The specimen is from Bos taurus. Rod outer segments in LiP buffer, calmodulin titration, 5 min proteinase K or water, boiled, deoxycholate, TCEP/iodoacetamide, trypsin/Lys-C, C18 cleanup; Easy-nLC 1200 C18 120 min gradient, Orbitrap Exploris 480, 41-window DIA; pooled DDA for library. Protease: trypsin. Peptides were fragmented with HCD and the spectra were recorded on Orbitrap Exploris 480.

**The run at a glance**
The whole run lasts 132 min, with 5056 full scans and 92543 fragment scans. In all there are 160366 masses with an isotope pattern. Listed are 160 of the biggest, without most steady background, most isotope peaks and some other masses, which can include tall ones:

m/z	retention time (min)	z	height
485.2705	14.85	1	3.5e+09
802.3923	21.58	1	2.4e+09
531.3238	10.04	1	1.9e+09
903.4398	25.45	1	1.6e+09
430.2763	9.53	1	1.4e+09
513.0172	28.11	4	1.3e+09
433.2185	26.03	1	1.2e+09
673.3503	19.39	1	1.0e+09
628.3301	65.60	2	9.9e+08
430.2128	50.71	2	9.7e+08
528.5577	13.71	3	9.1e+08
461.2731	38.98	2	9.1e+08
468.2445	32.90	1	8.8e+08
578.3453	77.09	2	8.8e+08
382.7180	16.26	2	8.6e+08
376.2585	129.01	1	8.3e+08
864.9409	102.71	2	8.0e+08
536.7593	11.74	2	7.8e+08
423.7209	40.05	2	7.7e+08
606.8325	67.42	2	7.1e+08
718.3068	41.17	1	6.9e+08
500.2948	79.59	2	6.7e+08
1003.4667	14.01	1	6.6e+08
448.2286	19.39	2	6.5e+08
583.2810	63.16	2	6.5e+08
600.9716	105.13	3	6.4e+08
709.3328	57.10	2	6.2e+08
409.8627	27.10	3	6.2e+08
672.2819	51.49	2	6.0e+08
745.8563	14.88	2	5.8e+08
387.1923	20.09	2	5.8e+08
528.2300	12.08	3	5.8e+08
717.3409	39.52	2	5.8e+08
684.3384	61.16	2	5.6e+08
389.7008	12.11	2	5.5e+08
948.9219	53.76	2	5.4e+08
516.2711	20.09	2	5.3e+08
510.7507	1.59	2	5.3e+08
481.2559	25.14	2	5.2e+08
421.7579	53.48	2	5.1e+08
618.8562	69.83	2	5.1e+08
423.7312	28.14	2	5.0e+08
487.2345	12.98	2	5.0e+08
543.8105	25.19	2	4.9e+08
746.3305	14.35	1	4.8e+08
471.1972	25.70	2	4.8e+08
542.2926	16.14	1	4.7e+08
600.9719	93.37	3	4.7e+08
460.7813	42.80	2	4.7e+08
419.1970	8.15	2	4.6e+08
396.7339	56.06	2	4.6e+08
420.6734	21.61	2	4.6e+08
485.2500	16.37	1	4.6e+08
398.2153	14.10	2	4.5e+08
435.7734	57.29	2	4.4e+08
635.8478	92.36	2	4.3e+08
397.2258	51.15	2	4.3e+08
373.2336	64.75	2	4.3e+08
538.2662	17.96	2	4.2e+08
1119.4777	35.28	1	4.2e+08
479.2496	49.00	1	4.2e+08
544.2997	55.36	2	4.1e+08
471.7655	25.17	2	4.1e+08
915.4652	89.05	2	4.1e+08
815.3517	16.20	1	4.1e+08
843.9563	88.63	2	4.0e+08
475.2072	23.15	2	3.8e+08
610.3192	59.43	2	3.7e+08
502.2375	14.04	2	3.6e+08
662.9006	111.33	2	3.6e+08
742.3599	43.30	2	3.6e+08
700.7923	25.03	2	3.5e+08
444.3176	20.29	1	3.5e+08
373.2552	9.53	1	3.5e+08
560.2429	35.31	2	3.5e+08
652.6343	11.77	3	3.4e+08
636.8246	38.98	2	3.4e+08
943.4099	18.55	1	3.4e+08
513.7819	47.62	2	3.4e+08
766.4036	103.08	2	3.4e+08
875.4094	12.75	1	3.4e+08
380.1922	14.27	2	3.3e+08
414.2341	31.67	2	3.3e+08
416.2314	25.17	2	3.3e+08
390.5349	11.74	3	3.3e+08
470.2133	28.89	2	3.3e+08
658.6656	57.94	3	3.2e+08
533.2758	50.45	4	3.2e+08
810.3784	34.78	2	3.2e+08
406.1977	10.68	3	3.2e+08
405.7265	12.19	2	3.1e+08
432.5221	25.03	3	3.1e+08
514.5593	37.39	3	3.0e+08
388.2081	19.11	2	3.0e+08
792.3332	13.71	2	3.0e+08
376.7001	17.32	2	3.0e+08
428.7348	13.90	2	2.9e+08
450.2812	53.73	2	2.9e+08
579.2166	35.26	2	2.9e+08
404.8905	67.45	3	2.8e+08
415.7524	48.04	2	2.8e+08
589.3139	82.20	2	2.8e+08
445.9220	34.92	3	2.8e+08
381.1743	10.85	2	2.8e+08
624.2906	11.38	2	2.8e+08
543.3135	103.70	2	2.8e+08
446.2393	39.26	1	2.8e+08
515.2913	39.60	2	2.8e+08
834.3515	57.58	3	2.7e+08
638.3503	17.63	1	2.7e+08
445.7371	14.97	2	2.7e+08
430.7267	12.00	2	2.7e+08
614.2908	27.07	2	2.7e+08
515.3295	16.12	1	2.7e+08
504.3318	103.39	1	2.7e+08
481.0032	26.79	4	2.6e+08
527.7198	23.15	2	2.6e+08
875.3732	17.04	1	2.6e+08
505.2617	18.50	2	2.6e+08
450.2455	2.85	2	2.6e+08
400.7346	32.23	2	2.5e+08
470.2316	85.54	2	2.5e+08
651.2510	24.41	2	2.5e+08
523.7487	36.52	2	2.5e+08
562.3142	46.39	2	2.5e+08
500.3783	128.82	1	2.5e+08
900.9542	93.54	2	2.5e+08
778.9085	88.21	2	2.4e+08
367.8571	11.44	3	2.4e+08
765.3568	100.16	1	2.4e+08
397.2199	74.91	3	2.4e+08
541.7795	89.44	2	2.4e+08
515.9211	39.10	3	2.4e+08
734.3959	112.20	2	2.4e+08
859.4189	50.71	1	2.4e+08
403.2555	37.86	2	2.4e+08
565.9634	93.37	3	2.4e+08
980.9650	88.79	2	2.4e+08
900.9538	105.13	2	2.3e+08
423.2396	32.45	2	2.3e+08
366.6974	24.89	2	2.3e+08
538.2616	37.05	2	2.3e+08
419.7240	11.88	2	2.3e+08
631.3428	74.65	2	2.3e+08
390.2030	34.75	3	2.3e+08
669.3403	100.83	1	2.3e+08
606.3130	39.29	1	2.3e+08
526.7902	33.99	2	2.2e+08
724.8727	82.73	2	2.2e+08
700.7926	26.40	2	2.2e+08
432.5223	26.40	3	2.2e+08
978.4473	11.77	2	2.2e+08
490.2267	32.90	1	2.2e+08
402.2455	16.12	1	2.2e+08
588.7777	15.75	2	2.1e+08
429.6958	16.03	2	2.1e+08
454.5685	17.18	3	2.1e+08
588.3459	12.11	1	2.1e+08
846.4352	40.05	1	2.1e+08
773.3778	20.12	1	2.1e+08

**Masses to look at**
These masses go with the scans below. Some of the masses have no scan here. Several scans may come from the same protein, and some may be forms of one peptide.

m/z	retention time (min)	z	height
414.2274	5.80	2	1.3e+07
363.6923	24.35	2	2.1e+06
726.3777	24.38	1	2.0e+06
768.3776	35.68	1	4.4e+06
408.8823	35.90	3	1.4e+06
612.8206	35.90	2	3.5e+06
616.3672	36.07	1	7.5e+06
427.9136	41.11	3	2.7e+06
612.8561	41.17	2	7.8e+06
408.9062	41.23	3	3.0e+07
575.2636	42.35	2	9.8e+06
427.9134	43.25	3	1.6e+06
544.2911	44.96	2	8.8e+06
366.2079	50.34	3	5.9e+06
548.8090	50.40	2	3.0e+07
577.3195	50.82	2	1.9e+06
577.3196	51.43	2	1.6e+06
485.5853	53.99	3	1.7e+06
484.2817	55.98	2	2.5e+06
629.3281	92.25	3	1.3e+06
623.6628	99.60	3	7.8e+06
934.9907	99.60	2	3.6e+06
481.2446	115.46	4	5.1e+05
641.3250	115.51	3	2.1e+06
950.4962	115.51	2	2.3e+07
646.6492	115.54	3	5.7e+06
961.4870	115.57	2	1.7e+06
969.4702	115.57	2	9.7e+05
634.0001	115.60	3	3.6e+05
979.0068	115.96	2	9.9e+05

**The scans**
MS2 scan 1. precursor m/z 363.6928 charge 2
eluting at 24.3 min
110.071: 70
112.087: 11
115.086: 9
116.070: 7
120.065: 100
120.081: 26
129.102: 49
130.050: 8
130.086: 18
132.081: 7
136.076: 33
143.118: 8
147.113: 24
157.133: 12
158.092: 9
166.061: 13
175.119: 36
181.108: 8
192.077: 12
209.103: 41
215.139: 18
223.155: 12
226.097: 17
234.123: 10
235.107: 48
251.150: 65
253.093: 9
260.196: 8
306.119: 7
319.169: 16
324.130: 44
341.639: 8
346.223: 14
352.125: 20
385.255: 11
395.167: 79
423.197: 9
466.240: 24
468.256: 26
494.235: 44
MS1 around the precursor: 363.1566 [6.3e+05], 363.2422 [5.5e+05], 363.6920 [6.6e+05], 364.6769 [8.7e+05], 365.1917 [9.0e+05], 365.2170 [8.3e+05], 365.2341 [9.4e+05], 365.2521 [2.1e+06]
Top hit: AHDAVLT
Probability: 0.95
From: Retinal guanylyl cyclase 1 (GUCY2D, P55203)
Peaks accounted for: 120.07 = y1 | 209.10 = b2 | 324.13 = b3 | 395.17 = b4 | 494.24 = b5 | 215.14 = y2-H2O | 319.17 = y6-H2O^2 | 306.12 = b3-H2O | 181.11 = a2 | 466.24 = a5 | 253.09 = int. HD | 423.20 = int. HDAV | 110.07 = imm(H)

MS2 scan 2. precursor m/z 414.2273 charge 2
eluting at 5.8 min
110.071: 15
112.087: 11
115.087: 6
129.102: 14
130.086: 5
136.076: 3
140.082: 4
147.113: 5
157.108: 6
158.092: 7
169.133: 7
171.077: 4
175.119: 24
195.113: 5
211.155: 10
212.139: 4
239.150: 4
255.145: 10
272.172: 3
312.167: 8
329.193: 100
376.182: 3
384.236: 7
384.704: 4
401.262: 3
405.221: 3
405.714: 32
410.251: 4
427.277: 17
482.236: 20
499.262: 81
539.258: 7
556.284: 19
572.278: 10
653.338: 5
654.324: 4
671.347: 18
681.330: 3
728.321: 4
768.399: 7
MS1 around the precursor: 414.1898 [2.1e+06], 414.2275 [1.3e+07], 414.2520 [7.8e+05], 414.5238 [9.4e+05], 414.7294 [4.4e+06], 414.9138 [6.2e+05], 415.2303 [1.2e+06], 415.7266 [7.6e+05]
Top hit: RVQDGPR
Probability: 0.99
From: Retinal guanylyl cyclase 1 (GUCY2D, P55203)
Peaks accounted for: 175.12 = y1 | 272.17 = y2 | 329.19 = y3 | 572.28 = y5 | 671.35 = y6 | 384.24 = b3 | 499.26 = b4 | 556.28 = b5 | 653.34 = b6 | 157.11 = y1-H2O | 158.09 = y1-NH3 | 255.15 = y2-NH3 | 312.17 = y3-NH3 | 654.32 = y6-NH3 | 239.15 = b2-NH3 | 482.24 = b4-NH3 | 539.26 = b5-NH3 | 405.22 = prec-H2O^2 | 405.71 = prec-NH3^2 | 112.09 = imm(R-NH3)

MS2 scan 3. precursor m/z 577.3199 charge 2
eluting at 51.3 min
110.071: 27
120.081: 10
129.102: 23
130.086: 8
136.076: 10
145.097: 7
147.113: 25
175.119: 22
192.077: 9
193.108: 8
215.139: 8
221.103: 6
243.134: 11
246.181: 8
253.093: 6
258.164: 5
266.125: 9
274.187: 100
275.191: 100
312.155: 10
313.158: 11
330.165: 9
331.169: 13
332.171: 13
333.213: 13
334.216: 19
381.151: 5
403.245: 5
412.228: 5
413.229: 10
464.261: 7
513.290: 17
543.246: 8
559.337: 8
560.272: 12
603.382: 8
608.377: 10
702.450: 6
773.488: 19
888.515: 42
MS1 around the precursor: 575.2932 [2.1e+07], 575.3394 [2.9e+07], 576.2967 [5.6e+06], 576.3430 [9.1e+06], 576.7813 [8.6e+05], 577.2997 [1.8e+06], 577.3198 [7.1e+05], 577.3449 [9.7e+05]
Top hit: (cam)-AHDAVLTLTR
Probability: 0.85
From: Retinal guanylyl cyclase 1 (GUCY2D, P55203)
Peaks accounted for: 175.12 = y1 | 603.38 = y5 | 702.45 = y6 | 773.49 = y7 | 888.52 = y8 | 513.29 = y9^2 | 266.13 = b2 | 381.15 = b3 | 110.07 = imm(H)

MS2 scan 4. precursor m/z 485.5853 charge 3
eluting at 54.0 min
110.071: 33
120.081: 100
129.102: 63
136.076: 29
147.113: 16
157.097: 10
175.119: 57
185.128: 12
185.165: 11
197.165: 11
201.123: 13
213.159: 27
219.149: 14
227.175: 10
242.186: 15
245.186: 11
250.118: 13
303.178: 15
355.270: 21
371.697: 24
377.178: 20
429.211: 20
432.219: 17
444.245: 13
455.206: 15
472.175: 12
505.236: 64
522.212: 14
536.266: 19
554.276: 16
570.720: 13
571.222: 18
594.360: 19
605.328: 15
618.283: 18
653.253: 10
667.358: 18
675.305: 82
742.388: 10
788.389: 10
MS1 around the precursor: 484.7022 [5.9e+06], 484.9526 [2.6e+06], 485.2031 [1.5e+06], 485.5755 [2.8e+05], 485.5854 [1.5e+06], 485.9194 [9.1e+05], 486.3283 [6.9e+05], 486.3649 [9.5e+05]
Top hit: VMHSVLLGGEEQR
Probability: 0.99
From: Retinal guanylyl cyclase 1 (GUCY2D, P55203)
Peaks accounted for: 175.12 = y1 | 303.18 = y2 | 432.22 = y3 | 618.28 = y5 | 675.31 = y6 | 788.39 = y7 | 455.21 = b4 | 554.28 = b5 | 667.36 = b6 | 536.27 = b5-H2O | 110.07 = imm(H)

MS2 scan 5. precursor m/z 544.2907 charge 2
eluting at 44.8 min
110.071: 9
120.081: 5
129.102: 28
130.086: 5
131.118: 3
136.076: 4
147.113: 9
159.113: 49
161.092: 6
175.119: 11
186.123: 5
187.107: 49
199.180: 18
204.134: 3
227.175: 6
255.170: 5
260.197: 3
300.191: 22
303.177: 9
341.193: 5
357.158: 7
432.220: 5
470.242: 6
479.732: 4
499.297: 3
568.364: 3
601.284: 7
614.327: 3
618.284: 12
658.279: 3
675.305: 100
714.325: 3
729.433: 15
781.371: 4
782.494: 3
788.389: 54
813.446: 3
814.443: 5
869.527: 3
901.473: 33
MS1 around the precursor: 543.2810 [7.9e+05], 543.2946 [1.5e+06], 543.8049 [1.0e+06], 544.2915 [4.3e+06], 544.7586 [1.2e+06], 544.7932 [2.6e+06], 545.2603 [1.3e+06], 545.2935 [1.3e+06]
Compared with scan 4, the neutral mass is about 367.17 Da lighter. Recurring here: that scan's y1, y2, y3, y5, y6 and y7. Shifted by that mass: scan 4's b5 to 187.11 (b2 here), b6 to 300.19 (b3 here).
Top hit: SVLLGGEEQR
Probability: 0.99
From: Retinal guanylyl cyclase 1 (GUCY2D, P55203)
Peaks accounted for: 175.12 = y1 | 303.18 = y2 | 432.22 = y3 | 618.28 = y5 | 675.31 = y6 | 788.39 = y7 | 901.47 = y8 | 187.11 = b2 | 300.19 = b3 | 658.28 = y6-NH3 | 159.11 = a2 | 199.18 = int. LL-CO | 227.18 = int. LL

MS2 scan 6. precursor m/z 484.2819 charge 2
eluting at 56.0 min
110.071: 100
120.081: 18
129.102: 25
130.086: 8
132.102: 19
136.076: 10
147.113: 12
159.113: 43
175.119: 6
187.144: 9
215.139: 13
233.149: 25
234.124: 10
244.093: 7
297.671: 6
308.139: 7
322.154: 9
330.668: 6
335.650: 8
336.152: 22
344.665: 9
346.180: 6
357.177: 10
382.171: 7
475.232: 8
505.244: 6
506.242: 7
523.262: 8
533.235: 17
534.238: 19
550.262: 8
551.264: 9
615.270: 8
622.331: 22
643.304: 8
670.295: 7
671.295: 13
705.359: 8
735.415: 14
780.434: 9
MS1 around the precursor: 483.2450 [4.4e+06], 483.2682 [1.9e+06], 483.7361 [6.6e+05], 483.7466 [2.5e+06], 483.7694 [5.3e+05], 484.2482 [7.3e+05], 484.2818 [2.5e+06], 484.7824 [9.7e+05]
Top hit: KAHDAVLTL
Probability: 0.99
From: Retinal guanylyl cyclase 1 (GUCY2D, P55203)
Peaks accounted for: 132.10 = y1 | 233.15 = y2 | 523.26 = b5 | 622.33 = b6 | 735.42 = b7 | 215.14 = y2-H2O | 110.07 = imm(H)

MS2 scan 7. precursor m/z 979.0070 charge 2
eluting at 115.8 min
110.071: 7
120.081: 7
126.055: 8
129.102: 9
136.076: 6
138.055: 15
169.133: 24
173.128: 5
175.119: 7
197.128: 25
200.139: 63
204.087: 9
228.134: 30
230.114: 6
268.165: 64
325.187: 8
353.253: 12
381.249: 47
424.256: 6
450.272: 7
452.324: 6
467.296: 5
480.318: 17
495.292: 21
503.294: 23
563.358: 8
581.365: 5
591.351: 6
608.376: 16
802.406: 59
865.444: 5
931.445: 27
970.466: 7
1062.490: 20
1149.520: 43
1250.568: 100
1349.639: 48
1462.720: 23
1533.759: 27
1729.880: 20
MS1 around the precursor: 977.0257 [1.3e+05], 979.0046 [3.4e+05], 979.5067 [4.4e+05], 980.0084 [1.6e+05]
Top hit: (cam)-GLPVALVTSMEPSDLSGAR
Probability: 0.55
From: Retinal guanylyl cyclase 1 (GUCY2D, P55203), if the peptide is right
Peaks accounted for: 175.12 = y1 | 503.29 = y5 | 802.41 = y8 | 931.45 = y9 | 1062.49 = y10 | 1149.52 = y11 | 1250.57 = y12 | 1349.64 = y13 | 1462.72 = y14 | 1533.76 = y15 | 1729.88 = y17 | 865.44 = y17^2 | 228.13 = b2 | 325.19 = b3 | 424.26 = b4 | 495.29 = b5 | 608.38 = b6 | 200.14 = a2 | 467.30 = a5 | 169.13 = int. PV-CO | 197.13 = int. PV | 268.17 = int. PVA | 381.25 = int. LPVA | 480.32 = int. PVALV | 581.37 = int. PVALVT

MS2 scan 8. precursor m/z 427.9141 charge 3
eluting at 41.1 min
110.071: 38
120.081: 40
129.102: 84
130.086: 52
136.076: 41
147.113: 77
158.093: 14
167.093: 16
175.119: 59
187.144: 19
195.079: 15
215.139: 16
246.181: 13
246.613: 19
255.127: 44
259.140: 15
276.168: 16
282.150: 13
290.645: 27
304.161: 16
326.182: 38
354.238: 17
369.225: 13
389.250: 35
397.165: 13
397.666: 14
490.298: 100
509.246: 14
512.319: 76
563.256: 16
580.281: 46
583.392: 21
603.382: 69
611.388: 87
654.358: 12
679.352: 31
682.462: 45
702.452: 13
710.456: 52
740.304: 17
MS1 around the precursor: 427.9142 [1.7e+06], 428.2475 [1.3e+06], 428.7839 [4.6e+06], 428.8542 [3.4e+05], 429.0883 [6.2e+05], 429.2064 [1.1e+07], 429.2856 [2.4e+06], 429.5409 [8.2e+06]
Relative to scan 3, this peptide measures about 128.10 Da heavier. The peaks in common include that scan's y1, y5 and y6. Moved by the same mass: that scan's b3 to 509.25 (b4 here).
Top hit: KAH(cam)DAVLTLTR
Probability: 0.50
Close rivals: (cam)-KAHDAVLTLTR (confidence 0.15); KAHD(cam)AVLTLTR (confidence 0.05)
The peaks do not settle the modification site.
From: Retinal guanylyl cyclase 1 (GUCY2D, P55203), if the peptide is right
Fragments explained for the leading candidate: 175.12 = y1 | 276.17 = y2 | 389.25 = y3 | 490.30 = y4 | 603.38 = y5 | 702.45 = y6 | 509.25 = b4 | 255.13 = b4^2 | 580.28 = b5 | 290.65 = b5^2 | 679.35 = b6 | 158.09 = y1-NH3 | 259.14 = y2-NH3 | 246.61 = b4-NH3^2 | 563.26 = b5-NH3 | 187.14 = int. LT-CO | 215.14 = int. LT | 110.07 = imm(H)

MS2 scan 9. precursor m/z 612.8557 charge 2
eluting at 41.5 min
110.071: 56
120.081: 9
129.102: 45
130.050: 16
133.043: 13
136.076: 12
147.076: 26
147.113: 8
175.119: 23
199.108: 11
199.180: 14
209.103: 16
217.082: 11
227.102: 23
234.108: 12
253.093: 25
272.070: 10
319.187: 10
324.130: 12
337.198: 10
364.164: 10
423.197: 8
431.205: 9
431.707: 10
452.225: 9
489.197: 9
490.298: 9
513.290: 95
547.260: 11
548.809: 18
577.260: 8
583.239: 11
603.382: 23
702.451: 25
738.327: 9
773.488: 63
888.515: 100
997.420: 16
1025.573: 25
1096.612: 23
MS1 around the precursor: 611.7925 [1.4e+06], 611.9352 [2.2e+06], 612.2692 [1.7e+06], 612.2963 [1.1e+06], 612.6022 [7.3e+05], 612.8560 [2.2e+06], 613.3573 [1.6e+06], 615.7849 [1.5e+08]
Compared with scan 3, the neutral mass is about 71.07 Da heavier. Recurring here: scan 3's y1, y5, y6, y7, y8 and y9^2. Shifted by that mass: that scan's b2 to 337.20 (b3 here), b3 to 452.23 (b4 here).
Top hit: KAHDAVLTLTR
Probability: 0.99
From: Retinal guanylyl cyclase 1 (GUCY2D, P55203)
Peaks accounted for: 175.12 = y1 | 490.30 = y4 | 603.38 = y5 | 702.45 = y6 | 773.49 = y7 | 888.52 = y8 | 1025.57 = y9 | 513.29 = y9^2 | 1096.61 = y10 | 548.81 = y10^2 | 337.20 = b3 | 452.23 = b4 | 319.19 = b3-H2O | 209.10 = int. AH | 253.09 = int. HD | 324.13 = int. AHD | 423.20 = int. HDAV | 110.07 = imm(H)

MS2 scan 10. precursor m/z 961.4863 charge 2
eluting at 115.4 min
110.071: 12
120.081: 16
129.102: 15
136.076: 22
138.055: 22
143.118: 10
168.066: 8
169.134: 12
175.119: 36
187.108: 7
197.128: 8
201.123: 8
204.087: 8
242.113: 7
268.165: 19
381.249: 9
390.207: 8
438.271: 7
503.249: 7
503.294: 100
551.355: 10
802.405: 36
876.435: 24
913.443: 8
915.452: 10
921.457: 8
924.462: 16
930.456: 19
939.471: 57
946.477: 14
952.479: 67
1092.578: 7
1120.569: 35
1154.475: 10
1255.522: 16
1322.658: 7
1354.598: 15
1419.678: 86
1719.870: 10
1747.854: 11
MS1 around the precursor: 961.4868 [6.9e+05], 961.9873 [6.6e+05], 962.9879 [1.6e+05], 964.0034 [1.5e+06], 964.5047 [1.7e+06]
Top hit: GLPVALVTSMEPSDLSGAR plus a sodium ion in place of a proton (+21.982 Da), site not determined
Probability: 0.40
From: Retinal guanylyl cyclase 1 (GUCY2D, P55203), if the peptide is right
Peaks accounted for: 175.12 = y1 | 390.21 = y4 | 503.29 = y5 | 802.41 = y8 | 876.44 = y17^2 | 268.17 = b3 | 438.27 = b5 | 551.36 = b6 | 1120.57 = b11 | 1419.68 = b14 | 1747.85 = b18 | 1154.48 = y11-NH3 | 1255.52 = y12-NH3 | 1354.60 = y13-NH3 | 924.46 = y18-NH3^2 | 143.12 = a2 | 1092.58 = a11 | 1719.87 = a18 | 952.48 = prec-H2O^2 | 169.13 = int. PV-CO | 197.13 = int. PV | 201.12 = int. VT | 381.25 = int. LPVA

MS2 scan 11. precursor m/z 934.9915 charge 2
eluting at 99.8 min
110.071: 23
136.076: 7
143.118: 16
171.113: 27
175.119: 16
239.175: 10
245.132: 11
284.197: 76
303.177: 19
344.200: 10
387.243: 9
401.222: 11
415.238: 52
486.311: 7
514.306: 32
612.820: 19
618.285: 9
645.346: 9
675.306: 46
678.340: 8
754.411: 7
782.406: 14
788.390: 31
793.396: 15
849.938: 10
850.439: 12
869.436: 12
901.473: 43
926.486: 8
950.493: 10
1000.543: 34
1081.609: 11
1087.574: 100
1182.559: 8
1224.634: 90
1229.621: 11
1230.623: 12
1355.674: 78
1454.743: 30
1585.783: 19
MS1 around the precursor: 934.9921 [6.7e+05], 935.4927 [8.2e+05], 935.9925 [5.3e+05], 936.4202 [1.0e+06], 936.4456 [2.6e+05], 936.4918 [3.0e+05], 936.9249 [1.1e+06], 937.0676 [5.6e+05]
Relative to scan 4, this peptide measures about 414.23 Da heavier. Recurring here: that scan's y1, y2, y5, y6 and y7. Shifted by that mass: that scan's b4 to 869.44 (b8 here).
Top hit: AVIMVMHSVLLGGEEQR
Probability: 0.99
From: Retinal guanylyl cyclase 1 (GUCY2D, P55203)
Peaks accounted for: 175.12 = y1 | 303.18 = y2 | 618.29 = y5 | 675.31 = y6 | 788.39 = y7 | 901.47 = y8 | 1000.54 = y9 | 1087.57 = y10 | 1224.63 = y11 | 612.82 = y11^2 | 1355.67 = y12 | 678.34 = y12^2 | 1454.74 = y13 | 1585.78 = y14 | 793.40 = y14^2 | 849.94 = y15^2 | 171.11 = b2 | 284.20 = b3 | 415.24 = b4 | 514.31 = b5 | 645.35 = b6 | 782.41 = b7 | 869.44 = b8 | 950.49 = b9-H2O | 143.12 = a2 | 387.24 = a4 | 486.31 = a5 | 754.41 = a7 | 245.13 = int. IM | 344.20 = int. VIM | 110.07 = imm(H) | 850.44 = y15^2 13C

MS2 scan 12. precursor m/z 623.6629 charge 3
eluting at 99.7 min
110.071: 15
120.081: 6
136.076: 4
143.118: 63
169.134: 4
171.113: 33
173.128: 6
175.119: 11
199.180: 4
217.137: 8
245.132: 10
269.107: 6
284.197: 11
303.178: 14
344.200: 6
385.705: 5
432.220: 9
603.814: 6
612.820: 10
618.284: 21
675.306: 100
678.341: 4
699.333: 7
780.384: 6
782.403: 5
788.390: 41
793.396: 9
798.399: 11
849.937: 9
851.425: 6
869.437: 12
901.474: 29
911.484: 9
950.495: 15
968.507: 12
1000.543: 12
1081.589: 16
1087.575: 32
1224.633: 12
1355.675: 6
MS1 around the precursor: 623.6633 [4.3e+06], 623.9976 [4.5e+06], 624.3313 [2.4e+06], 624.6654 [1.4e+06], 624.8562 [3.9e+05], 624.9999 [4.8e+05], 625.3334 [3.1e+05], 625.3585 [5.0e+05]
The same neutral mass as scan 11, in a different charge state and at about the same time. Shared peaks include that scan's y9, y10, y11, y11^2, y12, y12^2, y14^2 and y15^2.
Top hit: AVIMVMHSVLLGGEEQR
Probability: 0.99
From: Retinal guanylyl cyclase 1 (GUCY2D, P55203)
Peaks accounted for: 175.12 = y1 | 303.18 = y2 | 432.22 = y3 | 618.28 = y5 | 675.31 = y6 | 788.39 = y7 | 901.47 = y8 | 1000.54 = y9 | 1087.58 = y10 | 1224.63 = y11 | 612.82 = y11^2 | 1355.68 = y12 | 678.34 = y12^2 | 793.40 = y14^2 | 849.94 = y15^2 | 171.11 = b2 | 284.20 = b3 | 782.40 = b7 | 869.44 = b8 | 968.51 = b9 | 1081.59 = b10 | 603.81 = y11-H2O^2 | 851.43 = b8-H2O | 950.50 = b9-H2O | 143.12 = a2 | 217.14 = int. IM-CO | 245.13 = int. IM | 269.11 = int. MH | 344.20 = int. VIM | 110.07 = imm(H)

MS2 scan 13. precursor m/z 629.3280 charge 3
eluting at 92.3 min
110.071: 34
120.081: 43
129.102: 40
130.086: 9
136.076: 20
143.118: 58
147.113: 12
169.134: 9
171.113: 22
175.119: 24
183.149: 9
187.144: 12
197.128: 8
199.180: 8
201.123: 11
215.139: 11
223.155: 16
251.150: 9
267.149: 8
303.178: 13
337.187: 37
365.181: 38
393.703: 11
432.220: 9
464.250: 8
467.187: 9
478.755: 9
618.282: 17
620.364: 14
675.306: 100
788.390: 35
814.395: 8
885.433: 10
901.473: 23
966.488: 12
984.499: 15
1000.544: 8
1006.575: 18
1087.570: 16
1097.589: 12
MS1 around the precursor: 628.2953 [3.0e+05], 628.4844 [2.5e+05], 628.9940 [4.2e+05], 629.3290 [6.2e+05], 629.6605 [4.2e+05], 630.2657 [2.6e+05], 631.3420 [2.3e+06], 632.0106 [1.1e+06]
Top hit: AVIM(ox)VMHSVLLGGEEQR with an M+1 precursor
Probability: 0.65
Close rivals: AVIMVM(ox)HSVLLGGEEQR with an M+1 precursor (confidence 0.30)
The peaks do not settle the modification site.
From: Retinal guanylyl cyclase 1 (GUCY2D, P55203)
Fragments explained for the leading candidate: 175.12 = y1 | 303.18 = y2 | 432.22 = y3 | 618.28 = y5 | 675.31 = y6 | 788.39 = y7 | 901.47 = y8 | 1000.54 = y9 | 1087.57 = y10 | 171.11 = b2 | 885.43 = b8 | 984.50 = b9 | 1097.59 = b10 | 966.49 = b9-H2O | 143.12 = a2 | 110.07 = imm(H)

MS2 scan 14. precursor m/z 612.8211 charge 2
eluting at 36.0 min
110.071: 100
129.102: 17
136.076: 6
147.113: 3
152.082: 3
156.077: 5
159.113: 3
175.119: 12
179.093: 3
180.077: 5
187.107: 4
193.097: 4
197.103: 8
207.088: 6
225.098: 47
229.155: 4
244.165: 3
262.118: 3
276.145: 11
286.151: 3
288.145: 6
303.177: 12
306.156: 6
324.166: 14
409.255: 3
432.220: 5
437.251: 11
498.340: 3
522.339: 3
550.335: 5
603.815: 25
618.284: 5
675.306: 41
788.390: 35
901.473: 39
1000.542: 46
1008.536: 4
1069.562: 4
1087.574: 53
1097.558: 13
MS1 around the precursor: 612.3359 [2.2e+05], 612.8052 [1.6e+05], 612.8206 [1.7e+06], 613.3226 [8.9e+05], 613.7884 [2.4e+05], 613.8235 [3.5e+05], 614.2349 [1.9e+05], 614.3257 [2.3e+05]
Compared with scan 5, this peptide measures about 137.06 Da heavier. Recurring here: scan 5's y1, y2, y3, y5, y6, y7 and y8. Shifted by that mass: that scan's b2 to 324.17 (b3 here), b3 to 437.25 (b4 here).
Top hit: HSVLLGGEEQR
Probability: 0.99
From: Retinal guanylyl cyclase 1 (GUCY2D, P55203)
Peaks accounted for: 175.12 = y1 | 303.18 = y2 | 432.22 = y3 | 618.28 = y5 | 675.31 = y6 | 788.39 = y7 | 901.47 = y8 | 1000.54 = y9 | 1087.57 = y10 | 225.10 = b2 | 324.17 = b3 | 437.25 = b4 | 550.34 = b5 | 286.15 = y2-NH3 | 1069.56 = y10-H2O | 207.09 = b2-H2O | 306.16 = b3-H2O | 197.10 = a2 | 409.26 = a4 | 522.34 = a5 | 603.82 = prec-H2O^2 | 159.11 = int. SV-CO | 187.11 = int. SV | 110.07 = imm(H)

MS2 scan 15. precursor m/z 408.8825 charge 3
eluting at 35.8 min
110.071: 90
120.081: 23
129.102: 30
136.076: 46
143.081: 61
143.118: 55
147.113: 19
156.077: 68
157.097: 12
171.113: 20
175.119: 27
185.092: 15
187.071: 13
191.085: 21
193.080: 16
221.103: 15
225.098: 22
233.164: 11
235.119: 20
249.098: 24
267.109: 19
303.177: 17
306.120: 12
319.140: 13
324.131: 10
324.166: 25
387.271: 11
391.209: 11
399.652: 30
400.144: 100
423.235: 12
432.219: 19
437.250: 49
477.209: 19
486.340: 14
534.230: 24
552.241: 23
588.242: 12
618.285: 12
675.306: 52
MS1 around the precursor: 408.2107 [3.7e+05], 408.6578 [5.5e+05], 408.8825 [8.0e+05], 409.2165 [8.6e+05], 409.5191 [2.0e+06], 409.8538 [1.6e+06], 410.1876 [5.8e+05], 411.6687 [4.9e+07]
Same neutral mass as scan 14, at another charge and at about the same time. Shared peaks include scan 14's b2, b3, b4, y1, y2, y3, y5 and y6.
Top hit: HSVLLGGEEQR
Probability: 0.99
From: Retinal guanylyl cyclase 1 (GUCY2D, P55203)
Peaks accounted for: 175.12 = y1 | 303.18 = y2 | 432.22 = y3 | 618.29 = y5 | 675.31 = y6 | 225.10 = b2 | 324.17 = b3 | 437.25 = b4 | 110.07 = imm(H)

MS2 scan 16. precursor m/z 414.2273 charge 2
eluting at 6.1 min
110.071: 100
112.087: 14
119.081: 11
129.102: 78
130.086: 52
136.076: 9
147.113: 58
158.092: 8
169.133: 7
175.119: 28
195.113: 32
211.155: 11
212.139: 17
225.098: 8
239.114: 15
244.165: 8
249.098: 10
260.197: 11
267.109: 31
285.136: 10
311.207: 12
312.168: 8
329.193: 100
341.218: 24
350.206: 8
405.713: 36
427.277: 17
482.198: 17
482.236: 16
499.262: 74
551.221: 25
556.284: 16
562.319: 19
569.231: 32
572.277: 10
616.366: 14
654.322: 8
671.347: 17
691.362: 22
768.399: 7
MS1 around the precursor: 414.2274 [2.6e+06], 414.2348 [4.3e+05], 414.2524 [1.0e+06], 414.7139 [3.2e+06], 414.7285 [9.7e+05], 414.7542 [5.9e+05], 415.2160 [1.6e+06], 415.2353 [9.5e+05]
Same precursor as scan 2 and at about the same time. Shared peaks include scan 2's b4, b5, y1, y3, y5 and y6.
Top hit: RVQDGPR
Probability: 0.99
From: Retinal guanylyl cyclase 1 (GUCY2D, P55203)
Peaks accounted for: 175.12 = y1 | 329.19 = y3 | 572.28 = y5 | 671.35 = y6 | 499.26 = b4 | 556.28 = b5 | 158.09 = y1-NH3 | 312.17 = y3-NH3 | 654.32 = y6-NH3 | 482.24 = b4-NH3 | 405.71 = prec-NH3^2 | 112.09 = imm(R-NH3)
Apparently also in the isolation window: HESGASIK (2+), giving 147.11 = y1 | 260.20 = y2 | 267.11 = b2 | 482.20 = b5 | 562.32 = y6 | 569.23 = b6 | 691.36 = y7

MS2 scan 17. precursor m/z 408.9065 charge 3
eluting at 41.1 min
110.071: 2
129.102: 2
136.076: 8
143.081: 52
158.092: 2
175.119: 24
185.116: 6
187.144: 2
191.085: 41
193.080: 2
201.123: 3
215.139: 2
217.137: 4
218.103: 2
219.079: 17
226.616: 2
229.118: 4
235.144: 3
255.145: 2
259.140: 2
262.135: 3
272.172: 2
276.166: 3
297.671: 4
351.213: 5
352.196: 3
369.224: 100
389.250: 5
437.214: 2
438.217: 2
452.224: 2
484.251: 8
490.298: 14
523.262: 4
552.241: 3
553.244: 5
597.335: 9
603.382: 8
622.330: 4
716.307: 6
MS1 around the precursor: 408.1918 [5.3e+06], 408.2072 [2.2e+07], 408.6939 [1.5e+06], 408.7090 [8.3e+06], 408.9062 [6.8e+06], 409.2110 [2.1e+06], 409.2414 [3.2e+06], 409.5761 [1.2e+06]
The same neutral mass as scan 9, at another charge and at about the same time. Shared peaks include that scan's b4, y1, y4 and y5.
Top hit: KAHDAVLTLTR
Probability: 0.99
From: Retinal guanylyl cyclase 1 (GUCY2D, P55203)
Peaks accounted for: 175.12 = y1 | 276.17 = y2 | 389.25 = y3 | 490.30 = y4 | 603.38 = y5 | 452.22 = b4 | 226.62 = b4^2 | 523.26 = b5 | 262.14 = b5^2 | 622.33 = b6 | 158.09 = y1-NH3 | 259.14 = y2-NH3 | 218.10 = b4-NH3^2 | 110.07 = imm(H)

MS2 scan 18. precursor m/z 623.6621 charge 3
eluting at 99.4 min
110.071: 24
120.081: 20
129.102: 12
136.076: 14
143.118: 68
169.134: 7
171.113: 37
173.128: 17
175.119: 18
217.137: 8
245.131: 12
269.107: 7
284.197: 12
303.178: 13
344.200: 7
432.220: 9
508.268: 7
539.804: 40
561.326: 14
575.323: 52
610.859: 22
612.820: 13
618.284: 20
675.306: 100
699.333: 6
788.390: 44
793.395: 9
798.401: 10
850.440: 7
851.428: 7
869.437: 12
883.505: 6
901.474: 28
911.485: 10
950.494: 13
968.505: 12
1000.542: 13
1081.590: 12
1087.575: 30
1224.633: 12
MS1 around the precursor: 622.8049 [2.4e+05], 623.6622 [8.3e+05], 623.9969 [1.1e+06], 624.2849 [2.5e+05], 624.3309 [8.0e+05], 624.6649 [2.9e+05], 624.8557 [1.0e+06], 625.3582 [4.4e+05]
Same precursor as scan 12 and at about the same time. Recurring here: scan 12's y6, y7, y8, y9, y10, y11, y11^2 and y14^2.
Top hit: AVIMVMHSVLLGGEEQR
Probability: 0.99
From: Retinal guanylyl cyclase 1 (GUCY2D, P55203)
Peaks accounted for: 175.12 = y1 | 303.18 = y2 | 432.22 = y3 | 618.28 = y5 | 675.31 = y6 | 788.39 = y7 | 901.47 = y8 | 1000.54 = y9 | 1087.58 = y10 | 1224.63 = y11 | 612.82 = y11^2 | 793.40 = y14^2 | 171.11 = b2 | 284.20 = b3 | 869.44 = b8 | 968.51 = b9 | 1081.59 = b10 | 851.43 = b8-H2O | 950.49 = b9-H2O | 143.12 = a2 | 217.14 = int. IM-CO | 245.13 = int. IM | 269.11 = int. MH | 344.20 = int. VIM | 110.07 = imm(H)

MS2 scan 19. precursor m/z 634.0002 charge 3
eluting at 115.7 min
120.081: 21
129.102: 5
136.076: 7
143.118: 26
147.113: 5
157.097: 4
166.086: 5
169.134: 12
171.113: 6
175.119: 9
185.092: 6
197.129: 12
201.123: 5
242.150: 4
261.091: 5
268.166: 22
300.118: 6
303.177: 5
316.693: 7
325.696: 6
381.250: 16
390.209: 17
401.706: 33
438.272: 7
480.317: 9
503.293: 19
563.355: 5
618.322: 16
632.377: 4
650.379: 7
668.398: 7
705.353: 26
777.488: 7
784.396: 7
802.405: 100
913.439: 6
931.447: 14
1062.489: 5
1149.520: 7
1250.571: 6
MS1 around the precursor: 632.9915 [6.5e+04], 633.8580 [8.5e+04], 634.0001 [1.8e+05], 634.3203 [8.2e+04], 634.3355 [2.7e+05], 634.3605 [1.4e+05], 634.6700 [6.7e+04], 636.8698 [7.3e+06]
Top hit: GLPVALVTSMEPSDLSGAR
Probability: 0.99
From: Retinal guanylyl cyclase 1 (GUCY2D, P55203)
Peaks accounted for: 175.12 = y1 | 303.18 = y3 | 390.21 = y4 | 503.29 = y5 | 618.32 = y6 | 705.35 = y7 | 802.41 = y8 | 401.71 = y8^2 | 931.45 = y9 | 1062.49 = y10 | 1149.52 = y11 | 1250.57 = y12 | 171.11 = b2 | 268.17 = b3 | 438.27 = b5 | 784.40 = y8-H2O | 913.44 = y9-H2O | 143.12 = a2 | 157.10 = int. PS-CO | 169.13 = int. PV-CO | 185.09 = int. PS | 197.13 = int. PV | 201.12 = int. VT | 261.09 = int. ME | 300.12 = int. PSD | 381.25 = int. LPVA | 480.32 = int. PVALV

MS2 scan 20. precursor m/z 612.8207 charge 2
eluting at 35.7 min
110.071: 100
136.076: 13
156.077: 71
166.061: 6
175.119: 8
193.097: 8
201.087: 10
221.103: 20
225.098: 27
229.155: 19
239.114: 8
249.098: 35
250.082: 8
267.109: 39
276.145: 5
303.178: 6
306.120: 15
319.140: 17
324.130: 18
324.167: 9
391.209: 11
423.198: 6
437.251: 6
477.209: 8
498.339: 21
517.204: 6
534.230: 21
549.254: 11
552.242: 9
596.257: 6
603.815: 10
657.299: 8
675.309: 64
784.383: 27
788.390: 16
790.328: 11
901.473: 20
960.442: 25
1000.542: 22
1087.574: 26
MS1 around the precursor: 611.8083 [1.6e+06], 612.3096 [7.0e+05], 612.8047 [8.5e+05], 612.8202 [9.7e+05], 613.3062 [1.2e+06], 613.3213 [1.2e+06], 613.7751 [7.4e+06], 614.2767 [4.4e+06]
Same precursor as scan 14 and at about the same time. Shared peaks include scan 14's b4, y1, y2, y6, y7, y8, y9 and y10.
Top hit: HSVLLGGEEQR
Probability: 0.99
From: Retinal guanylyl cyclase 1 (GUCY2D, P55203)
Peaks accounted for: 175.12 = y1 | 303.18 = y2 | 675.31 = y6 | 788.39 = y7 | 901.47 = y8 | 1000.54 = y9 | 1087.57 = y10 | 225.10 = b2 | 324.17 = b3 | 437.25 = b4 | 657.30 = y6-H2O | 603.82 = prec-H2O^2 | 110.07 = imm(H)

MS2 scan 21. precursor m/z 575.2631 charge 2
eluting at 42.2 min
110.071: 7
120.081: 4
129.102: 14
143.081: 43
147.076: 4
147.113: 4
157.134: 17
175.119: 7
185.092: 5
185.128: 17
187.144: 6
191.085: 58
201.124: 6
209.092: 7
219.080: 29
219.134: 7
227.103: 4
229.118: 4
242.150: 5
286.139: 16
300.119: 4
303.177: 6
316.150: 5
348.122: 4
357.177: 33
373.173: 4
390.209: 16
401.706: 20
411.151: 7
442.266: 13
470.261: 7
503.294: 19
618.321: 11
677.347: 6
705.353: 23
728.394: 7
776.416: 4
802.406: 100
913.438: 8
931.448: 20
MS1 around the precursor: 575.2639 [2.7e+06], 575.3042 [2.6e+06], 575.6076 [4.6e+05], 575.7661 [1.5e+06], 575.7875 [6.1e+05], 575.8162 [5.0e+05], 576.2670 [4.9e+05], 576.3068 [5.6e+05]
Relative to scan 19, the neutral mass is about 750.47 Da lighter. Shared peaks include scan 19's y3, y4, y5, y6, y7, y8, y8^2 and y9.
Top hit: SMEPSDLSGAR
Probability: 0.99
From: Retinal guanylyl cyclase 1 (GUCY2D, P55203)
Peaks accounted for: 175.12 = y1 | 303.18 = y3 | 390.21 = y4 | 503.29 = y5 | 618.32 = y6 | 705.35 = y7 | 802.41 = y8 | 401.71 = y8^2 | 931.45 = y9 | 219.08 = b2 | 348.12 = b3 | 913.44 = y9-H2O | 191.09 = a2 | 185.09 = int. PS | 201.12 = int. LS | 209.09 = int. EP-H2O | 227.10 = int. EP | 229.12 = int. DL | 300.12 = int. PSD | 316.15 = int. SDL | 373.17 = int. DLSG

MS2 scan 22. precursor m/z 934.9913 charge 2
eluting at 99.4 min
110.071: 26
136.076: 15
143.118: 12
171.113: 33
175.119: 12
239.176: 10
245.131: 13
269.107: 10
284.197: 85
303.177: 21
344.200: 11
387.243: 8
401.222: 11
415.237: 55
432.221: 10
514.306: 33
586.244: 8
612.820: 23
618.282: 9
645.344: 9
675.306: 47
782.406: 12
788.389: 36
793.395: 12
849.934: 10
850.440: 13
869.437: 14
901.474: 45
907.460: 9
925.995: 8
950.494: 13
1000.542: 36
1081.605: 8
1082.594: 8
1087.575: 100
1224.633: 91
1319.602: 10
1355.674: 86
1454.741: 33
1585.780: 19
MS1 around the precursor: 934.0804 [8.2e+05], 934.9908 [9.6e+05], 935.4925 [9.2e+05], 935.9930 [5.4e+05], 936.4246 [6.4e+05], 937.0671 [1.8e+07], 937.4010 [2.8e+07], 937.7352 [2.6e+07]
The same precursor as scan 11 and at about the same time. The peaks in common include scan 11's y10, y11, y11^2, y12, y13, y14, y14^2 and y15^2.
Top hit: AVIMVMHSVLLGGEEQR
Probability: 0.99
From: Retinal guanylyl cyclase 1 (GUCY2D, P55203)
Peaks accounted for: 175.12 = y1 | 303.18 = y2 | 432.22 = y3 | 618.28 = y5 | 675.31 = y6 | 788.39 = y7 | 901.47 = y8 | 1000.54 = y9 | 1087.58 = y10 | 1224.63 = y11 | 612.82 = y11^2 | 1355.67 = y12 | 1454.74 = y13 | 1585.78 = y14 | 793.40 = y14^2 | 849.93 = y15^2 | 171.11 = b2 | 284.20 = b3 | 415.24 = b4 | 514.31 = b5 | 645.34 = b6 | 782.41 = b7 | 869.44 = b8 | 950.49 = b9-H2O | 143.12 = a2 | 387.24 = a4 | 245.13 = int. IM | 269.11 = int. MH | 344.20 = int. VIM | 110.07 = imm(H) | 850.44 = y15^2 13C

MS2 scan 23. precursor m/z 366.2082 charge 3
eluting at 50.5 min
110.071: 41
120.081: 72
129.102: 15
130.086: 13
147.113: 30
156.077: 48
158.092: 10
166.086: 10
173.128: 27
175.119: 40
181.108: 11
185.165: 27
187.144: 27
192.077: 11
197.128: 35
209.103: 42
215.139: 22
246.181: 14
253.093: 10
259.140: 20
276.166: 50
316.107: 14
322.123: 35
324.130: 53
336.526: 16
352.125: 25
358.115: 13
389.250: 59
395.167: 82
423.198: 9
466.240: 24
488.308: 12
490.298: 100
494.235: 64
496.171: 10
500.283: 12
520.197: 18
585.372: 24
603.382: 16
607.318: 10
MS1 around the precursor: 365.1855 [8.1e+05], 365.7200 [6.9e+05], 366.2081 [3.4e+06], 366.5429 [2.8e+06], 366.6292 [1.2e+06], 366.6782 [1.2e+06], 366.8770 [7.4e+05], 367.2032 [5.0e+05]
Relative to scan 3, this peptide measures about 57.02 Da lighter. Shared peaks include scan 3's y1 and y5. Shifted by that mass: that scan's b2 to 209.10, b3 to 324.13.
Top hit: AHDAVLTLTR
Probability: 0.99
From: Retinal guanylyl cyclase 1 (GUCY2D, P55203)
Peaks accounted for: 175.12 = y1 | 276.17 = y2 | 389.25 = y3 | 490.30 = y4 | 603.38 = y5 | 209.10 = b2 | 324.13 = b3 | 395.17 = b4 | 494.24 = b5 | 607.32 = b6 | 158.09 = y1-NH3 | 259.14 = y2-NH3 | 585.37 = y5-H2O | 181.11 = a2 | 466.24 = a5 | 187.14 = int. LT-CO | 197.13 = int. LT-H2O | 215.14 = int. LT | 253.09 = int. HD | 423.20 = int. HDAV | 110.07 = imm(H)

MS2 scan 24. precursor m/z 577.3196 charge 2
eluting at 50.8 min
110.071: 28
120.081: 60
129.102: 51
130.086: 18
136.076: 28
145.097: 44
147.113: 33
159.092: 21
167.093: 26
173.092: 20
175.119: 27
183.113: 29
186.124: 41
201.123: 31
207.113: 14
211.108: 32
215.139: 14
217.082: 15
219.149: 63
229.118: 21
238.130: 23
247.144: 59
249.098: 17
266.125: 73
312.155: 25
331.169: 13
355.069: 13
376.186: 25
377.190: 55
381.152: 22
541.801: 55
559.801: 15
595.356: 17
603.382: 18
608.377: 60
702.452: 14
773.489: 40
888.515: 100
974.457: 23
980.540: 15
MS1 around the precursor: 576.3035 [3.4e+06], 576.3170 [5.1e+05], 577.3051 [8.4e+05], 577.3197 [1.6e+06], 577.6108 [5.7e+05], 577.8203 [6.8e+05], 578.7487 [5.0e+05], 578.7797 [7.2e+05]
Same precursor as scan 3 and at about the same time. A modification may sit on another residue here, which would move the fragments between the two sites. Recurring here: scan 3's b2, b3, y1, y5, y6, y7 and y8.
Top hit: AH(cam)DAVLTLTR
Probability: 0.75
From: Retinal guanylyl cyclase 1 (GUCY2D, P55203), if the peptide is right
Peaks accounted for: 175.12 = y1 | 603.38 = y5 | 702.45 = y6 | 773.49 = y7 | 888.52 = y8 | 541.80 = y9^2 | 266.13 = b2 | 381.15 = b3 | 238.13 = a2 | 110.07 = imm(H)

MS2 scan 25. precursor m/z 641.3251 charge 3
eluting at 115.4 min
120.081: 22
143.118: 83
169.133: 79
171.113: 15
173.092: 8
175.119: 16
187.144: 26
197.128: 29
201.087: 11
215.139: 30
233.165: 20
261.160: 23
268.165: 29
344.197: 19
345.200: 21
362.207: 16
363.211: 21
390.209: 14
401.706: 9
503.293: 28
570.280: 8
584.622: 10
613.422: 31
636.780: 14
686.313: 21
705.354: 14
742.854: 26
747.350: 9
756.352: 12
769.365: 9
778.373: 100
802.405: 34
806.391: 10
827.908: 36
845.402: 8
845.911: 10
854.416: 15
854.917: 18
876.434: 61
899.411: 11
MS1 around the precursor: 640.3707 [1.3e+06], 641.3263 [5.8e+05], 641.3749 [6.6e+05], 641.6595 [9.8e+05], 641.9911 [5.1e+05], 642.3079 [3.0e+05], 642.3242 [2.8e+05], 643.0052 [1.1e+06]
Against scan 19, this peptide measures about 21.97 Da heavier. Shared peaks include that scan's b2, b3, y1, y4, y5, y7, y8 and y8^2.
Top hit: GLPVALVTSMEPSDLSGAR, carrying a sodium ion in place of a proton (+21.982 Da) at an undetermined site
Probability: 0.90
From: Retinal guanylyl cyclase 1 (GUCY2D, P55203)
Peaks accounted for: 175.12 = y1 | 390.21 = y4 | 503.29 = y5 | 705.35 = y7 | 802.41 = y8 | 401.71 = y8^2 | 636.78 = y12^2 | 686.31 = y13^2 | 742.85 = y14^2 | 778.37 = y15^2 | 827.91 = y16^2 | 876.43 = y17^2 | 584.62 = y17^3 | 171.11 = b2 | 268.17 = b3 | 769.37 = y15-H2O^2 | 143.12 = a2 | 169.13 = int. PV-CO | 197.13 = int. PV

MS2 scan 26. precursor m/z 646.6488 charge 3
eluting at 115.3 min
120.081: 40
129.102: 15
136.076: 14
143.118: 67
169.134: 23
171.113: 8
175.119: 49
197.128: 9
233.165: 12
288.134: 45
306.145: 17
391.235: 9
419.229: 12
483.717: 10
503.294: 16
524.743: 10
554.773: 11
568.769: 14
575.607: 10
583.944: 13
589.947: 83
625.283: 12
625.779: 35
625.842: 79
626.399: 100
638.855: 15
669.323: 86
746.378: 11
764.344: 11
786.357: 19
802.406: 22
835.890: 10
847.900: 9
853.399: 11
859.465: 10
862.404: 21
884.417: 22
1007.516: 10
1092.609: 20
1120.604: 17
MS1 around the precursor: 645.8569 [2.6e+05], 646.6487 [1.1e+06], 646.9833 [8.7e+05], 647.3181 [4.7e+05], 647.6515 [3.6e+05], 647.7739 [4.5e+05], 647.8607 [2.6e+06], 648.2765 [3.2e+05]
Top hit: GLPVALVTSMEPSDLSGAR with a calcium ion in place of two protons (+37.947 Da); the site is not settled
Probability: 0.40
From: Retinal guanylyl cyclase 1 (GUCY2D, P55203), if the peptide is right
Peaks accounted for: 175.12 = y1 | 503.29 = y5 | 802.41 = y8 | 786.36 = y15^2 | 835.89 = y16^2 | 884.42 = y17^2 | 589.95 = y17^3 | 171.11 = b2 | 143.12 = a2

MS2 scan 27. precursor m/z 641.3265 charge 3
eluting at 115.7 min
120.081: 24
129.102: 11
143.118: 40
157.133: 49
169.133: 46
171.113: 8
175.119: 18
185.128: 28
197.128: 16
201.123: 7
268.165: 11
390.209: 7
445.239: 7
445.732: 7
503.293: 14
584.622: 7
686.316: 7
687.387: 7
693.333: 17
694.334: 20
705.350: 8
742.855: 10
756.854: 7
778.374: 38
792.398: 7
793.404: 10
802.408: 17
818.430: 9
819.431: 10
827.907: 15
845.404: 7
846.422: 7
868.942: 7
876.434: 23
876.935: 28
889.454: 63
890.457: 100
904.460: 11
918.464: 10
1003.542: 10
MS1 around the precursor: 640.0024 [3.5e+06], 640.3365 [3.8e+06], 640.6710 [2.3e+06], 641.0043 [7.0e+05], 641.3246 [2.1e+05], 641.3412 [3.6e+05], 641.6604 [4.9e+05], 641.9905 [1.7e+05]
The same precursor as scan 25 and at about the same time. The peaks in common include scan 25's y7, y8, y13^2, y14^2, y15^2, y16^2, y17^2 and y17^3.
Top hit: GLPVALVTSMEPSDLSGAR with a sodium ion in place of a proton (+21.982 Da) (unlocalised)
Probability: 0.90
From: Retinal guanylyl cyclase 1 (GUCY2D, P55203)
Peaks accounted for: 175.12 = y1 | 390.21 = y4 | 503.29 = y5 | 705.35 = y7 | 802.41 = y8 | 686.32 = y13^2 | 742.86 = y14^2 | 778.37 = y15^2 | 827.91 = y16^2 | 876.43 = y17^2 | 584.62 = y17^3 | 171.11 = b2 | 268.17 = b3 | 143.12 = a2 | 876.94 = y17^2 13C

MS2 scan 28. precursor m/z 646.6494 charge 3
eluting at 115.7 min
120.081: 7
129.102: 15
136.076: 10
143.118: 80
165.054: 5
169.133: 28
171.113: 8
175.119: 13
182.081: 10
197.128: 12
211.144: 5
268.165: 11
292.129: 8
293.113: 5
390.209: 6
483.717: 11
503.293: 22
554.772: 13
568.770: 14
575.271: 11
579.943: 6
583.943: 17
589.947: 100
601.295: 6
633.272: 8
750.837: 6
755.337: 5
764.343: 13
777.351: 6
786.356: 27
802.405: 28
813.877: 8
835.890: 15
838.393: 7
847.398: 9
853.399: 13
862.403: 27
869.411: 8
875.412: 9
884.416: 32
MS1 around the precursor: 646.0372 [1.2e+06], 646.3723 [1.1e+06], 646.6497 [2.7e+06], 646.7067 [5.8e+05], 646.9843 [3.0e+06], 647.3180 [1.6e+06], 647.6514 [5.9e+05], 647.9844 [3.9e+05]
Top hit: GLPVALVTSMEPSDLSGAR with a calcium ion in place of two protons (+37.947 Da) (unlocalised)
Probability: 0.40
From: Retinal guanylyl cyclase 1 (GUCY2D, P55203), if the peptide is right
Peaks accounted for: 175.12 = y1 | 390.21 = y4 | 503.29 = y5 | 802.41 = y8 | 750.84 = y14^2 | 786.36 = y15^2 | 835.89 = y16^2 | 884.42 = y17^2 | 589.95 = y17^3 | 171.11 = b2 | 268.17 = b3 | 601.30 = y6-NH3 | 777.35 = y15-H2O^2 | 875.41 = y17-H2O^2 | 143.12 = a2 | 169.13 = int. PV-CO | 197.13 = int. PV | 211.14 = int. LP

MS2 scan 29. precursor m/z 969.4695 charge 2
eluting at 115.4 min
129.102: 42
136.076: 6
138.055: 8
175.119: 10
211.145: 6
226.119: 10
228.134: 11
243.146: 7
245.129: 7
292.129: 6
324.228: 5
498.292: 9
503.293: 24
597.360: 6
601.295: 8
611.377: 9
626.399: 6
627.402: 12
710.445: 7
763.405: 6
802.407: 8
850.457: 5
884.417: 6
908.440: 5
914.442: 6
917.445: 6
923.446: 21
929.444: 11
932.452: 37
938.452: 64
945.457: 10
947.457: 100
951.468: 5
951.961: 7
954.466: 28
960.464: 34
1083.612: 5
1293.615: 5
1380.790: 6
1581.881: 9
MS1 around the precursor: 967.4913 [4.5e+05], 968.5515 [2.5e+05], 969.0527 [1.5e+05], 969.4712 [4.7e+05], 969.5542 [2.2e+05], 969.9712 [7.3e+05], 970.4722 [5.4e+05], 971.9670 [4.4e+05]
Top hit: GLPVALVTSMEPSDLSGAR with a calcium ion in place of two protons (+37.947 Da) (unlocalised)
Probability: 0.35
From: Retinal guanylyl cyclase 1 (GUCY2D, P55203), if the peptide is right
Peaks accounted for: 175.12 = y1 | 503.29 = y5 | 802.41 = y8 | 884.42 = y17^2 | 601.30 = y6-NH3 | 932.45 = y18-NH3^2 | 960.46 = prec-H2O^2

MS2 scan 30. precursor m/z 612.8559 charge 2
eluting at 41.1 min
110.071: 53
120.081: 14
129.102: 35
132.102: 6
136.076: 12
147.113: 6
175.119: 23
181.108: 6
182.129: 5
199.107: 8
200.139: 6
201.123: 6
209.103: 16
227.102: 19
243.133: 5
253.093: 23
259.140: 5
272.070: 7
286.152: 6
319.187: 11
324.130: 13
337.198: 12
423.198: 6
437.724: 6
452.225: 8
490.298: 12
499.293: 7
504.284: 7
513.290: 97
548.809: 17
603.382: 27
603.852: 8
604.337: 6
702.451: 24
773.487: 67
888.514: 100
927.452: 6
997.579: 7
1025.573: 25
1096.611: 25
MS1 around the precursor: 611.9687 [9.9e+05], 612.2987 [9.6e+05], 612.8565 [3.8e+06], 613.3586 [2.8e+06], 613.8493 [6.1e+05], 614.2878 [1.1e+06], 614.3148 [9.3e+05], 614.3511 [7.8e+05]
The same precursor as scan 9 and at about the same time. Recurring here: scan 9's y5, y6, y7, y8, y9, y9^2, y10 and y10^2.
Top hit: KAHDAVLTLTR
Probability: 0.99
From: Retinal guanylyl cyclase 1 (GUCY2D, P55203)
Peaks accounted for: 175.12 = y1 | 490.30 = y4 | 603.38 = y5 | 702.45 = y6 | 773.49 = y7 | 888.51 = y8 | 1025.57 = y9 | 513.29 = y9^2 | 1096.61 = y10 | 548.81 = y10^2 | 200.14 = b2 | 337.20 = b3 | 452.23 = b4 | 259.14 = y2-NH3 | 504.28 = y9-H2O^2 | 182.13 = b2-H2O | 319.19 = b3-H2O | 603.85 = prec-H2O^2 | 604.34 = prec-NH3^2 | 181.11 = int. AH-CO | 209.10 = int. AH | 253.09 = int. HD | 324.13 = int. AHD | 423.20 = int. HDAV | 110.07 = imm(H)

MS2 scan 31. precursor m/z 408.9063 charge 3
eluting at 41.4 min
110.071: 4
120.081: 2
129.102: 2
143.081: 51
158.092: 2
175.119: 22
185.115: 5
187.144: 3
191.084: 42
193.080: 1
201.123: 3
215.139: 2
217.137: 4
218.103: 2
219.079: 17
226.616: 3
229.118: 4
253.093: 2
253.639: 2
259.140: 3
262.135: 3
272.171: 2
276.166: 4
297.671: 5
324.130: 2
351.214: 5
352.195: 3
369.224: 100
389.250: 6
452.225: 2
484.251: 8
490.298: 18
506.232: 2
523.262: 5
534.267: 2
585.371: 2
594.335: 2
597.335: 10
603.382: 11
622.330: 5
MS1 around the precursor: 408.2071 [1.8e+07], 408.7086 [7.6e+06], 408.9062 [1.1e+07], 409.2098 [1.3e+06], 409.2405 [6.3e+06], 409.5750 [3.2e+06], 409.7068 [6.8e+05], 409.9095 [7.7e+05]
Same neutral mass as scan 30, at another charge and at about the same time. Recurring here: that scan's b4, y1, y4 and y5.
Top hit: KAHDAVLTLTR
Probability: 0.99
From: Retinal guanylyl cyclase 1 (GUCY2D, P55203)
Peaks accounted for: 175.12 = y1 | 276.17 = y2 | 389.25 = y3 | 490.30 = y4 | 603.38 = y5 | 452.23 = b4 | 226.62 = b4^2 | 523.26 = b5 | 262.14 = b5^2 | 622.33 = b6 | 158.09 = y1-NH3 | 259.14 = y2-NH3 | 585.37 = y5-H2O | 218.10 = b4-NH3^2 | 506.23 = b5-NH3 | 594.34 = a6 | 324.13 = int. AHD | 110.07 = imm(H)

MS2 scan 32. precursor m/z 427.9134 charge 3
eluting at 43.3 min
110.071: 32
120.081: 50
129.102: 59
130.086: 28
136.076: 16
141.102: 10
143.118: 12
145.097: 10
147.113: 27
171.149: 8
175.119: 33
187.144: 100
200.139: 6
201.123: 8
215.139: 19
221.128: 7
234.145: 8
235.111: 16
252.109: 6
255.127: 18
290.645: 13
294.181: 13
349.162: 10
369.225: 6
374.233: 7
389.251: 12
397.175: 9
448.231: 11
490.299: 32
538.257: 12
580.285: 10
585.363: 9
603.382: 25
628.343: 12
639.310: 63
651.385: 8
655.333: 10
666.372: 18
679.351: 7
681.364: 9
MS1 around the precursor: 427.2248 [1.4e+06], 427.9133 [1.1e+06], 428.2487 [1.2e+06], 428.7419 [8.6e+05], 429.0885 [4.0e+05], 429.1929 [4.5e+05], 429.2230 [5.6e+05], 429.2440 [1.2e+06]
Relative to scan 17, the neutral mass is about 57.02 Da heavier. The peaks in common include scan 17's y1, y3, y4 and y5. Moved by the same mass, divided by the ion's charge: scan 17's b4^2 to 255.13, b5 to 580.29, b5^2 to 290.65, b6 to 679.35.
Top hit: KAH(cam)DAVLTLTR
Probability: 0.65
Close rivals: KAHD(cam)AVLTLTR (confidence 0.10)
The peaks do not settle the modification site.
From: Retinal guanylyl cyclase 1 (GUCY2D, P55203), if the peptide is right
Fragments explained for the leading candidate: 175.12 = y1 | 389.25 = y3 | 490.30 = y4 | 603.38 = y5 | 200.14 = b2 | 255.13 = b4^2 | 580.29 = b5 | 290.65 = b5^2 | 679.35 = b6 | 110.07 = imm(H)

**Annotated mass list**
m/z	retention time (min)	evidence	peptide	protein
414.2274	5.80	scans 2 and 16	RVQDGPR	GUCY2D
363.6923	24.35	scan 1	AHDAVLT	GUCY2D
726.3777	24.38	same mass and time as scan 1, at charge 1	AHDAVLT	GUCY2D
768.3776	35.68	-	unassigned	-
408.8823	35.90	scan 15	HSVLLGGEEQR	GUCY2D
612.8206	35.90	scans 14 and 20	HSVLLGGEEQR	GUCY2D
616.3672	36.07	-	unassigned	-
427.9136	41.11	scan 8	KAH(cam)DAVLTLTR (uncertain)	GUCY2D, if the peptide is right
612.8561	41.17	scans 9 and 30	KAHDAVLTLTR	GUCY2D
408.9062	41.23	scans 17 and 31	KAHDAVLTLTR	GUCY2D
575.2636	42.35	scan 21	SMEPSDLSGAR	GUCY2D
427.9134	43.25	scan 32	KAH(cam)DAVLTLTR (uncertain)	GUCY2D, if the peptide is right
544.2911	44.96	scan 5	SVLLGGEEQR	GUCY2D
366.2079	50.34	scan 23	AHDAVLTLTR	GUCY2D
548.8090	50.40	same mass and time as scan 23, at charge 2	AHDAVLTLTR	GUCY2D
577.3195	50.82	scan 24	AH(cam)DAVLTLTR (uncertain)	GUCY2D, if the peptide is right
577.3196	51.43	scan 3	(cam)-AHDAVLTLTR	GUCY2D
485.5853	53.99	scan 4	VMHSVLLGGEEQR	GUCY2D
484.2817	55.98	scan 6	KAHDAVLTL	GUCY2D
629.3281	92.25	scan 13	AVIM(ox)VMHSVLLGGEEQR with an M+1 precursor (site uncertain)	GUCY2D
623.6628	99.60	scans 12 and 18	AVIMVMHSVLLGGEEQR	GUCY2D
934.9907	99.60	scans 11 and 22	AVIMVMHSVLLGGEEQR	GUCY2D
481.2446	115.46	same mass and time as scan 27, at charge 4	GLPVALVTSMEPSDLSGAR plus a sodium ion in place of a proton (+21.982 Da), site not determined	GUCY2D
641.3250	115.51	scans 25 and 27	GLPVALVTSMEPSDLSGAR with a sodium ion in place of a proton (+21.982 Da) (unlocalised)	GUCY2D
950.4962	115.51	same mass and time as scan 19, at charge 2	GLPVALVTSMEPSDLSGAR	GUCY2D
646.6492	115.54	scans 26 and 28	GLPVALVTSMEPSDLSGAR with a calcium ion in place of two protons (+37.947 Da) (unlocalised) (only a guess)	GUCY2D, if the peptide is right
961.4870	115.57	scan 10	GLPVALVTSMEPSDLSGAR and a sodium ion in place of a proton (+21.982 Da), position not fixed by the fragments (only a guess)	GUCY2D, if the peptide is right
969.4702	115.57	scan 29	GLPVALVTSMEPSDLSGAR with a calcium ion in place of two protons (+37.947 Da) (unlocalised) (only a guess)	GUCY2D, if the peptide is right
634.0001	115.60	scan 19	GLPVALVTSMEPSDLSGAR	GUCY2D
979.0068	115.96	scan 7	(cam)-GLPVALVTSMEPSDLSGAR (uncertain)	GUCY2D, if the peptide is right

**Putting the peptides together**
- Scans 1, 2, 3, 4, 5, 6, 9, 11, 12, 13, 14, 15, 16, 17, 18, 19, 20, 21, 22, 23, 25, 27, 30 and 31: 11 peptides of Retinal guanylyl cyclase 1 (GUCY2D, P55203). These scans cover residues 214-232, 237-243, 246-262 and 308-318 of its 1110 residues. Scans 7, 8, 10, 24, 26, 28, 29 and 32 may belong here too.